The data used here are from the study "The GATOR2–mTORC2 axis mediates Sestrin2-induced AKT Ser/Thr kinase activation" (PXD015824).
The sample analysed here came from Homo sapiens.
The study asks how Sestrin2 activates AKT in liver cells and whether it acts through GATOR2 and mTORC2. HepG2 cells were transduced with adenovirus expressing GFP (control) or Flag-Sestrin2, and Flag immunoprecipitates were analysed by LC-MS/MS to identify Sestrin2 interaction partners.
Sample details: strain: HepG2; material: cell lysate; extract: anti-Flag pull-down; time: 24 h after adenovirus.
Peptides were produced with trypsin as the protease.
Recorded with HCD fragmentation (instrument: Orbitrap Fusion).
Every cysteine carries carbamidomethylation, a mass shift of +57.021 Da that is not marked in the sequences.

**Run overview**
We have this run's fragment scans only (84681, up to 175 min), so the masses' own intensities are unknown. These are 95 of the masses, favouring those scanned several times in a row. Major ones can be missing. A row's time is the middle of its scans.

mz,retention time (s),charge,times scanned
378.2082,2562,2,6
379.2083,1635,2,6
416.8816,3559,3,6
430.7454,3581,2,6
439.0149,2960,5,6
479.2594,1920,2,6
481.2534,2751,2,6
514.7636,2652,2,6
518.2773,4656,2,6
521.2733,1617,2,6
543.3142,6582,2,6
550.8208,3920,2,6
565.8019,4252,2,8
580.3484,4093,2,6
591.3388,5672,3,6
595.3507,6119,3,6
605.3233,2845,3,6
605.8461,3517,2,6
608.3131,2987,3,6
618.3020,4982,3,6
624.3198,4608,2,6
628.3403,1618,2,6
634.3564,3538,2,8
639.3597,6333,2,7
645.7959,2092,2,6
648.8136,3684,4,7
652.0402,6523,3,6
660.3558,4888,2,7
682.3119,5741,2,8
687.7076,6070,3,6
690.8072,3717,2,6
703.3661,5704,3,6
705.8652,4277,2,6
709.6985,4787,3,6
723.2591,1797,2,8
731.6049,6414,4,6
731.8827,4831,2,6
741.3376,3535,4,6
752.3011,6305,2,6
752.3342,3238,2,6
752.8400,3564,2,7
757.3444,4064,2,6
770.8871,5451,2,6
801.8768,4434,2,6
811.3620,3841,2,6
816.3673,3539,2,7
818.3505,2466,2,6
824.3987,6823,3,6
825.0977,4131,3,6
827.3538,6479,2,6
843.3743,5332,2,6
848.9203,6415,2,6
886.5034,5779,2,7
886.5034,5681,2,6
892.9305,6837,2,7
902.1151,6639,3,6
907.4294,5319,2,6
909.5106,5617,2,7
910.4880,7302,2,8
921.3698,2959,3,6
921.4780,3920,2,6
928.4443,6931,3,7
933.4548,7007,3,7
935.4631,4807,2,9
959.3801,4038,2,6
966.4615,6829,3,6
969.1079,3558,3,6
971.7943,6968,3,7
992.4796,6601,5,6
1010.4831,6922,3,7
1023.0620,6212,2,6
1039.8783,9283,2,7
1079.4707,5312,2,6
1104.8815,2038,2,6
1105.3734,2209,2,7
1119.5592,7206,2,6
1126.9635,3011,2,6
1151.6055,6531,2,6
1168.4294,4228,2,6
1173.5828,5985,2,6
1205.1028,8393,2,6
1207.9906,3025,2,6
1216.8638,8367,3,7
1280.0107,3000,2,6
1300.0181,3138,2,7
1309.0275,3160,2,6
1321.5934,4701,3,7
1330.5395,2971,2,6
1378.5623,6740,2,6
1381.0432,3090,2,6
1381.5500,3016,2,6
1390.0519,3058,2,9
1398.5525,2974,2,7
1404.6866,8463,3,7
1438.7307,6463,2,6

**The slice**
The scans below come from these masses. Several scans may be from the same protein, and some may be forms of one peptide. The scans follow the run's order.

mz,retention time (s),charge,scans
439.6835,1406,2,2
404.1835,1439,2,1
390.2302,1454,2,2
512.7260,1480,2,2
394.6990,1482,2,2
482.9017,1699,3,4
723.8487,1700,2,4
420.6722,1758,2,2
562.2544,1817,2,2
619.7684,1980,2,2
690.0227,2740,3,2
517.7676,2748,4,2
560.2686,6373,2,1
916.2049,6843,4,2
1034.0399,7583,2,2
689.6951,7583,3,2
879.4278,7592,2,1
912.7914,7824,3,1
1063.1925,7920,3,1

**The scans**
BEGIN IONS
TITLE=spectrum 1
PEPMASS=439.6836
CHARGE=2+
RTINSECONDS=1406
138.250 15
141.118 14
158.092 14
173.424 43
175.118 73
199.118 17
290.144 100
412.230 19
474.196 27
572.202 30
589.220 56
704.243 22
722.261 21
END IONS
Potential peptides:
1. RSDDDDR | 0.99
From: Nuclear cap-binding protein subunit 1 (NCBP1, Q09161)
Interpreted peaks: y1-NH3 = 158.092, y1 = 175.118, y2 = 290.144, b4 = 474.196, b5-NH3 = 572.202, b5 = 589.220, b6 = 704.243, y6 = 722.261

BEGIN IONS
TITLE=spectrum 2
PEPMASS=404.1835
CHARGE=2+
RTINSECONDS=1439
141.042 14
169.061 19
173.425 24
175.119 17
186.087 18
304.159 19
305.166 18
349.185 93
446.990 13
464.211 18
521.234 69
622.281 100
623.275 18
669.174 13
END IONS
Potential peptides:
1. GQTGN[+0.9840]SSR | 0.99
From: Eukaryotic translation initiation factor 4B (EIF4B, P23588)
Interpreted peaks: b2-NH3 = 169.061, y1 = 175.119, b2 = 186.087, y3 = 349.185, y4 = 464.211, y5 = 521.234, y6 = 622.281

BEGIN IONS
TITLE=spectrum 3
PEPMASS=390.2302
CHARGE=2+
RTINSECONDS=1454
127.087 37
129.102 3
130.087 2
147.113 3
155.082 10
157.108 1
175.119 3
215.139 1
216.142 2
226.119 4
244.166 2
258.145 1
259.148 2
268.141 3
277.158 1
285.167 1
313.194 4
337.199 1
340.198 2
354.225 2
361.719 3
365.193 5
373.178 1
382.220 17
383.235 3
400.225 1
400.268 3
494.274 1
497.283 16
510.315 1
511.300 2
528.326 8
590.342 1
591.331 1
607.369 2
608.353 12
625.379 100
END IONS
Potential peptides:
1. GPPQRPK | 0.99
From: Eukaryotic translation initiation factor 4B (EIF4B, P23588)
Interpreted peaks: a2 = 127.087, y1-H2O = 129.102, y1-NH3 = 130.087, y1 = 147.113, b2 = 155.082, internal PQ = 226.119, y2 = 244.166, internal QR = 285.167, y5 2+ = 313.194, y6 2+ = 361.719, internal PQR = 382.220, y3 = 400.268, y4-H2O = 510.315, y4-NH3 = 511.300, y4 = 528.326, y5-NH3 = 608.353, y5 = 625.379

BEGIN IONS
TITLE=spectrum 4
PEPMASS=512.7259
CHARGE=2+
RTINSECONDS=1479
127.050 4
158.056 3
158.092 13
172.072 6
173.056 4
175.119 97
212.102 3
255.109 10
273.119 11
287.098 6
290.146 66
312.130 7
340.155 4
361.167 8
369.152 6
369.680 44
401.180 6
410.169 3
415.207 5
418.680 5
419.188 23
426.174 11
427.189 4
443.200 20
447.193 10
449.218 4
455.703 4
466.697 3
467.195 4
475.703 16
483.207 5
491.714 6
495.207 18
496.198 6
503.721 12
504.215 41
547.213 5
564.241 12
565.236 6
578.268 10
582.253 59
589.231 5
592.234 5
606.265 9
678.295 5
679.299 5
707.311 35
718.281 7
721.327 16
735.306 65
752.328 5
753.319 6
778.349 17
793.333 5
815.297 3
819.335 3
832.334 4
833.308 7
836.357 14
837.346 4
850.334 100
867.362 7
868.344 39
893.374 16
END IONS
Potential peptides:
1. GGGDRYEDR | 0.99
From: Eukaryotic translation initiation factor 4B (EIF4B, P23588)
Interpreted peaks: y1-NH3 = 158.092, b3 = 172.072, internal GD = 173.056, y1 = 175.119, y2-NH3 = 273.119, b4 = 287.098, y2 = 290.146, y5-NH3 2+ = 361.167, y5 2+ = 369.680, y3-H2O = 401.180, a5 = 415.207, y6-NH3 2+ = 418.680, y3 = 419.188, b5-NH3 = 426.174, y6 2+ = 427.189, b5 = 443.200, y7-NH3 2+ = 447.193, internal RYE = 449.218, y7 2+ = 455.703, y8-NH3 2+ = 475.703, precursor-H2O 2+ = 503.721, precursor-NH3 2+ = 504.215, y4-H2O = 564.241, a6 = 578.268, y4 = 582.253, b6-NH3 = 589.231, b6 = 606.265, a7 = 707.311, b7-NH3 = 718.281, y5-NH3 = 721.327, b7 = 735.306, b8-NH3 = 833.308, y6-NH3 = 836.357, b8 = 850.334, y7-NH3 = 893.374

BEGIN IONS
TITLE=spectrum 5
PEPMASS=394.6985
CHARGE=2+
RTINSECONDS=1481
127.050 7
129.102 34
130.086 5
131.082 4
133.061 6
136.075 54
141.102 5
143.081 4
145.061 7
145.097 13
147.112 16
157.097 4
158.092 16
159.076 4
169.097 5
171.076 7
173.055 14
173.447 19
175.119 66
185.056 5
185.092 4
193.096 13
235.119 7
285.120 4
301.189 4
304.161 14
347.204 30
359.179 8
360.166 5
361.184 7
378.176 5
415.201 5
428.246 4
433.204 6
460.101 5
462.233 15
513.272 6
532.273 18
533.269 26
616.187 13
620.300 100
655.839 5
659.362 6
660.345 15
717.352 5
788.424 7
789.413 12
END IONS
Potential peptides:
1. APSADTAR | 0.99
From: Spindlin interactor and repressor of chromatin-binding protein (SPINDOC, Q9BUA3)
Interpreted peaks: internal SA-CO = 131.082, a2 = 141.102, internal PS-CO = 157.097, y1-NH3 = 158.092, internal SA = 159.076, b2 = 169.097, y1 = 175.119, internal PS = 185.092, y3 = 347.204, y7 2+ = 359.179, y4 = 462.233, y5 = 533.269, y6 = 620.300, y7 = 717.352

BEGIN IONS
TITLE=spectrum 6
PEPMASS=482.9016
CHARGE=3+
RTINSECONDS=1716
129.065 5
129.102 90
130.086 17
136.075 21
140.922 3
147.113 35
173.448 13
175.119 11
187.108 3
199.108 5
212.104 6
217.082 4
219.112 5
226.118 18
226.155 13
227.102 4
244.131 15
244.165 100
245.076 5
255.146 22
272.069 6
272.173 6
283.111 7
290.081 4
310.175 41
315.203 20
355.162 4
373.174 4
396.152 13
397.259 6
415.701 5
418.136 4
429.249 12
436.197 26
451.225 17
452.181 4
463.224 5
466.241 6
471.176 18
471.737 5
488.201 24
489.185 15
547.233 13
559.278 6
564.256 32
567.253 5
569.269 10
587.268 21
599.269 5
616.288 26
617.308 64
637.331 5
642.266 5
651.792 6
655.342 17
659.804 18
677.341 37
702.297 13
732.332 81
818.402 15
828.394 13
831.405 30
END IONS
Potential peptides:
1. KDEN[+0.9840]KVDGMNAPK | 0.99
From: Eukaryotic translation initiation factor 4B (EIF4B, P23588)
Interpreted peaks: y1-H2O = 129.102, y1-NH3 = 130.086, y1 = 147.113, internal DE-CO = 217.082, b2-H2O = 226.118, y2-H2O = 226.155, b2-NH3 = 227.102, b2 = 244.131, y2 = 244.165, internal DE = 245.076, y3 = 315.203, b3-H2O = 355.162, b3 = 373.174, b7 2+ = 415.701, y4 = 429.249, b4-NH3 = 471.176, y9-NH3 2+ = 471.737, b4 = 488.201, b5-NH3 = 599.269, b5 = 616.288, y6 = 617.308, y12 2+ = 659.804, y7 = 732.332, y8 = 831.405

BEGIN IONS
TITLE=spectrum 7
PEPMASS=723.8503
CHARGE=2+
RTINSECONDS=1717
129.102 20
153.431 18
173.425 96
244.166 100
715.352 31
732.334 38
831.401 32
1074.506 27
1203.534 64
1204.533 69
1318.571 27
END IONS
The same neutral mass as scan 6, in a different charge state and at about the same time. The peaks in common include that scan's y2, y7 and y8.
Potential peptides:
1. KDEN[+0.9840]KVDGMNAPK | 0.85
From: Eukaryotic translation initiation factor 4B (EIF4B, P23588)
Interpreted peaks: y1-H2O = 129.102, y2 = 244.166, b6 = 715.352, y7 = 732.334, y8 = 831.401, y10 = 1074.506, b11 = 1203.534, b11 isotope = 1204.533, y12 = 1318.571

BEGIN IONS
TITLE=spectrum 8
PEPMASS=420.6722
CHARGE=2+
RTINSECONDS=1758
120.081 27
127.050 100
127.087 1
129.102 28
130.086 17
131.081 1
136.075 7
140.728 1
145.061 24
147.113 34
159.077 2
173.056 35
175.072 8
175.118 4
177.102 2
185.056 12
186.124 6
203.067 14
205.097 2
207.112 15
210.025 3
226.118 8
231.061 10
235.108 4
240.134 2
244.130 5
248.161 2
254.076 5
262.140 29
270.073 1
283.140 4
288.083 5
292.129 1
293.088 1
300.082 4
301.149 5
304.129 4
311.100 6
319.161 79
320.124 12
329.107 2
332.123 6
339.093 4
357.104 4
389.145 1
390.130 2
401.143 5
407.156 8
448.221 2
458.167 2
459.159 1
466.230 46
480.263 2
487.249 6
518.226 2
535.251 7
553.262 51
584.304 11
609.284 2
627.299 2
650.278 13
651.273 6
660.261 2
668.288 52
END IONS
Potential peptides:
1. GDDSFGDK | 0.99
From: Eukaryotic translation initiation factor 4B (EIF4B, P23588)
Interpreted peaks: Imm-F = 120.081, y1-H2O = 129.102, y1-NH3 = 130.086, a2 = 145.061, y1 = 147.113, b2 = 173.056, internal DS-CO = 175.072, internal FG-CO = 177.102, internal DS-H2O = 185.056, internal DS = 203.067, internal FG = 205.097, internal SF-CO = 207.112, internal DD = 231.061, internal SF = 235.108, y2-H2O = 244.130, y2 = 262.140, b3-H2O = 270.073, b3 = 288.083, internal SFG = 292.129, y3-H2O = 301.149, y3 = 319.161, internal FGD = 320.124, b4-H2O = 357.104, internal DSFG = 407.156, y4-H2O = 448.221, y4 = 466.230, y5-H2O = 535.251, y5 = 553.262, y6-H2O = 650.278, y6 = 668.288

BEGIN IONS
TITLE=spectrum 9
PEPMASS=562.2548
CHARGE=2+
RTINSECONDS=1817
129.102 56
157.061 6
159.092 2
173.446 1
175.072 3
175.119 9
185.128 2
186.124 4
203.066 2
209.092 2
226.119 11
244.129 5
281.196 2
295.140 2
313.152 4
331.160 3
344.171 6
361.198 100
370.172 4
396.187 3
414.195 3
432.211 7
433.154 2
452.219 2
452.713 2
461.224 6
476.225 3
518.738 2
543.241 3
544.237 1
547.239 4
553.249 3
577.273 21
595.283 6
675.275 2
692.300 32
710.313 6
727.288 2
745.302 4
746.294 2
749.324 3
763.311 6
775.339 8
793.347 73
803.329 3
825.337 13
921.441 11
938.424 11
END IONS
Potential peptides:
1. SDKTDTDWR | 0.99
From: Eukaryotic translation initiation factor 4B (EIF4B, P23588)
Interpreted peaks: Imm-W = 159.092, a2 = 175.072, y1 = 175.119, b2 = 203.066, internal DK = 244.129, b3-H2O = 313.152, b3 = 331.160, y2-NH3 = 344.171, y2 = 361.198, b4-H2O = 414.195, b4 = 432.211, internal TDTD = 433.154, y7-H2O 2+ = 452.219, y7-NH3 2+ = 452.713, y7 2+ = 461.224, y3 = 476.225, y8 2+ = 518.738, b5 = 547.239, precursor-H2O 2+ = 553.249, y4 = 577.273, y5-NH3 = 675.275, y5 = 692.300, b7-H2O = 745.302, b7 = 763.311, y6-H2O = 775.339, y6 = 793.347, y7 = 921.441

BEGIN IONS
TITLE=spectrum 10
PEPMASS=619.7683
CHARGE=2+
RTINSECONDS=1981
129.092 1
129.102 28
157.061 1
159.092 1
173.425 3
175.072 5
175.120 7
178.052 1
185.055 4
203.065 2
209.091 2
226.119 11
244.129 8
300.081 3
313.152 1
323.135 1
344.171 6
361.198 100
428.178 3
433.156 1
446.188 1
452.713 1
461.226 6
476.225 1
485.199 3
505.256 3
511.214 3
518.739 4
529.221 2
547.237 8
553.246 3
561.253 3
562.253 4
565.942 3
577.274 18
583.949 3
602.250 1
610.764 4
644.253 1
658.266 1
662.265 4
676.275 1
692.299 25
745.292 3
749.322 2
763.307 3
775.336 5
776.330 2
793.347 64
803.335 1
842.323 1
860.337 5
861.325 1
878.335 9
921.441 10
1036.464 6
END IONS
Against scan 9, the neutral mass is about 115.03 Da heavier. The peaks in common include that scan's y2, y3, y4, y5, y6, y7, y7 2+ and y8 2+. Moved by the same mass: that scan's b3 to 446.188 (b4 here), b4 to 547.237 (b5 here), b5 to 662.265 (b6 here), b7 to 878.335 (b8 here).
Potential peptides:
1. DSDKTDTDWR | 0.99
From: Eukaryotic translation initiation factor 4B (EIF4B, P23588)
Interpreted peaks: Imm-W = 159.092, a2 = 175.072, y1 = 175.120, b2-H2O = 185.055, b2 = 203.065, internal DK = 244.129, b3-H2O = 300.081, y2-NH3 = 344.171, y2 = 361.198, b4-H2O = 428.178, internal TDTD = 433.156, b4 = 446.188, y7-NH3 2+ = 452.713, y7 2+ = 461.226, y3 = 476.225, y8 2+ = 518.739, b5-H2O = 529.221, b5 = 547.237, y9-H2O 2+ = 553.246, y9 2+ = 562.253, y4 = 577.274, precursor-H2O 2+ = 610.764, b6-H2O = 644.253, b6 = 662.265, y5 = 692.299, b7-H2O = 745.292, b7 = 763.307, y6-H2O = 775.336, y6-NH3 = 776.330, y6 = 793.347, b8-H2O = 860.337, b8 = 878.335, y7 = 921.441, y8 = 1036.464

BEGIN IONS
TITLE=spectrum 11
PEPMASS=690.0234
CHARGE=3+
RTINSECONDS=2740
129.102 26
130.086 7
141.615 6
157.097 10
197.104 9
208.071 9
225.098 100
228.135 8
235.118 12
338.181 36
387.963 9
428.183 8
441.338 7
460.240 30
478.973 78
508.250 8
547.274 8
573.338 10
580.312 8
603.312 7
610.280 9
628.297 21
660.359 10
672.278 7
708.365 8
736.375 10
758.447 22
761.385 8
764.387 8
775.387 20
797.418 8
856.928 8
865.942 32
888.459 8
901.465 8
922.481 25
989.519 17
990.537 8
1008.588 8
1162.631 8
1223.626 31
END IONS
Potential peptides:
1. SHILEQHPHTLDLSPSEK | 0.99
From: Spindlin interactor and repressor of chromatin-binding protein (SPINDOC, Q9BUA3)
Interpreted peaks: y1-H2O = 129.102, y1-NH3 = 130.086, a2 = 197.104, b2 = 225.098, internal HP = 235.118, b3 = 338.181, y4 = 460.240, internal LEQH = 508.250, y5 = 547.274, b5 = 580.312, y11-H2O 2+ = 603.312, y6 = 660.359, b6 = 708.365, y13-NH3 2+ = 736.375, b13 2+ = 761.385, y7 = 775.387, y15-H2O 2+ = 856.928, y15 2+ = 865.942, y8 = 888.459, y16 2+ = 922.481, y9 = 989.519, y11 = 1223.626

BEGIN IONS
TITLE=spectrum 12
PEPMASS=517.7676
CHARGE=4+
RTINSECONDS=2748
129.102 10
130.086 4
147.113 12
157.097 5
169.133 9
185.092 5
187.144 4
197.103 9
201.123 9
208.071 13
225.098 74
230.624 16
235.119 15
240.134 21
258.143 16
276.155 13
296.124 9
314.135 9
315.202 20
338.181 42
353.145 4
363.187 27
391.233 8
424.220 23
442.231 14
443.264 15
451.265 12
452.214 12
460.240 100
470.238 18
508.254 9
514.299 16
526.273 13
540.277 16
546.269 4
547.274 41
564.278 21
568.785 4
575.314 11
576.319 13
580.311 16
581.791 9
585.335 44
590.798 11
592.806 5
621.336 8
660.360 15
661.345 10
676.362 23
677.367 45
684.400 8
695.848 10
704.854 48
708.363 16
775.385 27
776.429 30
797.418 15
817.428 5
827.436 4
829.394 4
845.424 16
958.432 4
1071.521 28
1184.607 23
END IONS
The same neutral mass as scan 11, at another charge and at about the same time. Shared peaks include scan 11's b2, b3, b5, b6, y4, y5, y6 and y7.
Potential peptides:
1. SHILEQHPHTLDLSPSEK | 0.99
From: Spindlin interactor and repressor of chromatin-binding protein (SPINDOC, Q9BUA3)
Interpreted peaks: y1-H2O = 129.102, y1-NH3 = 130.086, y1 = 147.113, internal SP-CO = 157.097, internal SP = 185.092, a2 = 197.103, internal LS = 201.123, b2 = 225.098, y4 2+ = 230.624, internal HP = 235.119, y2-H2O = 258.143, y2 = 276.155, internal PSE-H2O = 296.124, internal PSE = 314.135, b3 = 338.181, y3 = 363.187, y4-H2O = 442.231, b4 = 451.265, y4 = 460.240, b12 3+ = 470.238, internal LEQH = 508.254, b9 2+ = 540.277, y5 = 547.274, internal PHTLD = 564.278, b5 = 580.311, b10-H2O 2+ = 581.791, b10 2+ = 590.798, y6 = 660.360, internal PHTLDL = 677.367, b12-H2O 2+ = 695.848, b12 2+ = 704.854, b6 = 708.363, y7 = 775.385, a7 = 817.428, b7 = 845.424

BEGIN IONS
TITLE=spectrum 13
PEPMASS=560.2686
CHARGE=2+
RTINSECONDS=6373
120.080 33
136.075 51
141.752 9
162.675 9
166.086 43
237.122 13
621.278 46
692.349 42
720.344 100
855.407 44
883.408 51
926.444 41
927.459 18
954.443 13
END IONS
Potential peptides:
1. RDWYVYAF | 0.99
From: Nuclear cap-binding protein subunit 1 (NCBP1, Q09161)
Interpreted peaks: Imm-F = 120.080, Imm-Y = 136.075, y1 = 166.086, y2 = 237.122, b4 = 621.278, a5 = 692.349, b5 = 720.344, a6 = 855.407, b6 = 883.408, a7 = 926.444, b7 = 954.443

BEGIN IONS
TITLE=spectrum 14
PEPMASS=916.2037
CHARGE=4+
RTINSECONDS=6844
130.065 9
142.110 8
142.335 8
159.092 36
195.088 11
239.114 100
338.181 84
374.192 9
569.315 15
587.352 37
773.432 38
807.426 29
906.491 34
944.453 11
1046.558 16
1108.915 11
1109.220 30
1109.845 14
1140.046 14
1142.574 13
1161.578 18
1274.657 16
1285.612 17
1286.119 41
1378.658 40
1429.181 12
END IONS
Potential peptides:
1. THVPMLQVWTADKPHPQEEYLDCLWAQIQK | 0.90
From: Nuclear cap-binding protein subunit 1 (NCBP1, Q09161)
Interpreted peaks: Imm-W = 159.092, b2 = 239.114, b3 = 338.181, internal PMLQV = 569.315, y5 = 587.352, y6 = 773.432, b7 = 807.426, b8 = 906.491, y8 = 1046.558, y9 = 1161.578, y10 = 1274.657, y21 2+ = 1285.612, y21 2+ isotope = 1286.119, y22 2+ = 1378.658

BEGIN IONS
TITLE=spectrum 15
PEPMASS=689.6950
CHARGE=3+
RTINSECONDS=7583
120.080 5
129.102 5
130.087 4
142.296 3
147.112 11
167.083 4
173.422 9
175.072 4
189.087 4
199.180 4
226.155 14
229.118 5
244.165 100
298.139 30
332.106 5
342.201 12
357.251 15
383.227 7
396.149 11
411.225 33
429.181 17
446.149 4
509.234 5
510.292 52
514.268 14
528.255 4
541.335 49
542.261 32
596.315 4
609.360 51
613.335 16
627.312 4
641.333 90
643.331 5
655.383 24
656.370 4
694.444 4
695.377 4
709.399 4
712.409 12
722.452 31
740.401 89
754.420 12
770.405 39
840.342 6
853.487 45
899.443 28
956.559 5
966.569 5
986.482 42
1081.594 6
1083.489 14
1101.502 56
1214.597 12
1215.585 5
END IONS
Potential peptides:
1. MPAEIVVLLDSEDNPSLPK | 0.99
From: Spindlin interactor and repressor of chromatin-binding protein (SPINDOC, Q9BUA3)
Interpreted peaks: y1-H2O = 129.102, y1-NH3 = 130.087, y1 = 147.112, y2-H2O = 226.155, internal LD = 229.118, y2 = 244.165, internal PAE = 298.139, internal DSE = 332.106, internal EIV = 342.201, y3 = 357.251, internal PAEI = 411.225, b4 = 429.181, internal SEDN = 446.149, internal PAEIV = 510.292, a5 = 514.268, y5 = 541.335, b5 = 542.261, internal PAEIVV = 609.360, a6 = 613.335, b6 = 641.333, y6 = 655.383, a7 = 712.409, b7 = 740.401, y7 = 770.405, b8 = 853.487, y8 = 899.443, b9 = 966.569, y9 = 986.482, b10 = 1081.594, y10-H2O = 1083.489, y10 = 1101.502, y11 = 1214.597

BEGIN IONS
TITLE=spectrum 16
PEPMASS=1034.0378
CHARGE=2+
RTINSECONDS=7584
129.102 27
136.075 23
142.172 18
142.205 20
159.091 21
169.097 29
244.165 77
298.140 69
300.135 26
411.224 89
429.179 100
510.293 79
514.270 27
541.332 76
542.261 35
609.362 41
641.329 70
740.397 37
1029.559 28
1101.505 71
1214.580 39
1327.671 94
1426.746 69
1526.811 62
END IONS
Same neutral mass as scan 15, in a different charge state and at about the same time. Recurring here: that scan's b4, b5, b6, b7, y2, y5, y10 and y11.
Potential peptides:
1. MPAEIVVLLDSEDNPSLPK | 0.99
From: Spindlin interactor and repressor of chromatin-binding protein (SPINDOC, Q9BUA3)
Interpreted peaks: y1-H2O = 129.102, internal PA = 169.097, y2 = 244.165, internal PAE = 298.140, b3 = 300.135, internal PAEI = 411.224, b4 = 429.179, internal PAEIV = 510.293, a5 = 514.270, y5 = 541.332, b5 = 542.261, internal PAEIVV = 609.362, b6 = 641.329, b7 = 740.397, y10 = 1101.505, y11 = 1214.580, y12 = 1327.671, y13 = 1426.746

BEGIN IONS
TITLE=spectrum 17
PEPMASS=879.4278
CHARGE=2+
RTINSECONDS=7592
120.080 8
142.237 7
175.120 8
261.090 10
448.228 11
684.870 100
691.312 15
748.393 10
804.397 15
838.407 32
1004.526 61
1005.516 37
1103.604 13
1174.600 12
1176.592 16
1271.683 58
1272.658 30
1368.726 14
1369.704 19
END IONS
Potential peptides:
1. MEEPPAVSLLQDWSR | 0.99
From: Spindlin interactor and repressor of chromatin-binding protein (SPINDOC, Q9BUA3)
Interpreted peaks: y1 = 175.120, b2 = 261.090, y3 = 448.228, y12 2+ = 684.870, y5 = 691.312, y6 = 804.397, y8 = 1004.526, y9 = 1103.604, y10 = 1174.600, y11 = 1271.683, y12 = 1368.726

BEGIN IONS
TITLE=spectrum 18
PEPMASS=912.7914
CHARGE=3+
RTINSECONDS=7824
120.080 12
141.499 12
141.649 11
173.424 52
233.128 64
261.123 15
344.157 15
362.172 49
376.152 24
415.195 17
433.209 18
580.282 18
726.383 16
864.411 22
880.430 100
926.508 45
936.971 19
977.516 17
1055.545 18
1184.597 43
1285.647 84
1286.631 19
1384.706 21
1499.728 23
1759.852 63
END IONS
Potential peptides:
1. PYTAFLGNLPYDVTEESIKEFFR | 0.99
From: Eukaryotic translation initiation factor 4B (EIF4B, P23588)
Interpreted peaks: Imm-F = 120.080, a2 = 233.128, b2 = 261.123, b3-H2O = 344.157, b3 = 362.172, internal PYD = 376.152, b4-H2O = 415.195, b4 = 433.209, b5 = 580.282, y5 = 726.383, b8 = 864.411, y14 2+ = 880.430, y7 = 926.508, y15 2+ = 936.971, b9 = 977.516, y8 = 1055.545, y9 = 1184.597, y10 = 1285.647, y11 = 1384.706, y12 = 1499.728, y14 = 1759.852

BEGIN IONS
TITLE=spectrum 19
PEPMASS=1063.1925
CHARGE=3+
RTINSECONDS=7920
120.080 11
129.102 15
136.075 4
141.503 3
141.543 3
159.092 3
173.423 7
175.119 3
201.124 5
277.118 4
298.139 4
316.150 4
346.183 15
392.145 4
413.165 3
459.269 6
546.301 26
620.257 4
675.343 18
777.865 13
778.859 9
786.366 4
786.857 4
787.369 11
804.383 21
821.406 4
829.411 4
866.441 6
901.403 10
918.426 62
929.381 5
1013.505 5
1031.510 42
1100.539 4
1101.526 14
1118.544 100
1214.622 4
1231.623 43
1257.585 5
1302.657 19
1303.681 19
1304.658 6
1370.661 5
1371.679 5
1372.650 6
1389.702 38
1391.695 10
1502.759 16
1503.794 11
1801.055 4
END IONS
Potential peptides:
1. LKGFGYAEFEDLDSLLSALSLNEESLGNR | 0.90
From: Eukaryotic translation initiation factor 4B (EIF4B, P23588)
Interpreted peaks: Imm-F = 120.080, Imm-Y = 136.075, y1 = 175.119, internal SL = 201.124, internal EF = 277.118, internal LDS-H2O = 298.139, internal LDS = 316.150, y3 = 346.183, internal FED = 392.145, y4 = 459.269, y5 = 546.301, y6 = 675.343, b14-H2O 2+ = 777.865, y7-H2O = 786.366, b14 2+ = 786.857, y7-NH3 = 787.369, y7 = 804.383, b8 = 866.441, y8-NH3 = 901.403, y8 = 918.426, b9 = 1013.505, y9 = 1031.510, y10-H2O = 1100.539, y10-NH3 = 1101.526, y10 = 1118.544, y11-NH3 = 1214.622, y11 = 1231.623, b11 = 1257.585, y12 = 1302.657, b12 = 1370.661, y25 2+ = 1371.679, y13-NH3 = 1372.650, y13 = 1389.702, y14 = 1502.759

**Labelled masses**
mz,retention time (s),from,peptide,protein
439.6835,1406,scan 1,RSDDDDR,NCBP1
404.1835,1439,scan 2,GQTGN[+0.9840]SSR,EIF4B
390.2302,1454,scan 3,GPPQRPK,EIF4B
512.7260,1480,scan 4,GGGDRYEDR,EIF4B
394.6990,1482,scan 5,APSADTAR,SPINDOC
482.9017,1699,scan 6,KDEN[+0.9840]KVDGMNAPK,EIF4B
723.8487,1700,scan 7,KDEN[+0.9840]KVDGMNAPK,EIF4B
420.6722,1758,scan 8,GDDSFGDK,EIF4B
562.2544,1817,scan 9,SDKTDTDWR,EIF4B
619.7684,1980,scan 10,DSDKTDTDWR,EIF4B
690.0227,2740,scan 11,SHILEQHPHTLDLSPSEK,SPINDOC
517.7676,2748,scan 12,SHILEQHPHTLDLSPSEK,SPINDOC
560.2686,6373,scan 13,RDWYVYAF,NCBP1
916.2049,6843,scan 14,THVPMLQVWTADKPHPQEEYLDCLWAQIQK,NCBP1
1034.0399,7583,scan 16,MPAEIVVLLDSEDNPSLPK,SPINDOC
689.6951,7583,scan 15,MPAEIVVLLDSEDNPSLPK,SPINDOC
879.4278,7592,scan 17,MEEPPAVSLLQDWSR,SPINDOC
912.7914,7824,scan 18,PYTAFLGNLPYDVTEESIKEFFR,EIF4B
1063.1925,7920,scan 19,LKGFGYAEFEDLDSLLSALSLNEESLGNR,EIF4B

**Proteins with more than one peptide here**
- Scans 1, 13 and 14: 3 peptides of Nuclear cap-binding protein subunit 1 (NCBP1, Q09161). These scans cover residues 166-173, 209-238 and 673-679 of its 790 residues.
- Scans 2, 3, 4, 6, 7, 8, 9, 10, 18 and 19: 9 peptides of Eukaryotic translation initiation factor 4B (EIF4B, P23588). These scans cover residues 95-117, 136-164, 191-200, 216-223, 293-301, 327-333 and 525-545 of its 611 residues.
- Scans 5, 11, 12, 15, 16 and 17: 4 peptides of Spindlin interactor and repressor of chromatin-binding protein (SPINDOC, Q9BUA3). These scans cover residues 100-125, 171-189 and 330-344 of its 381 residues.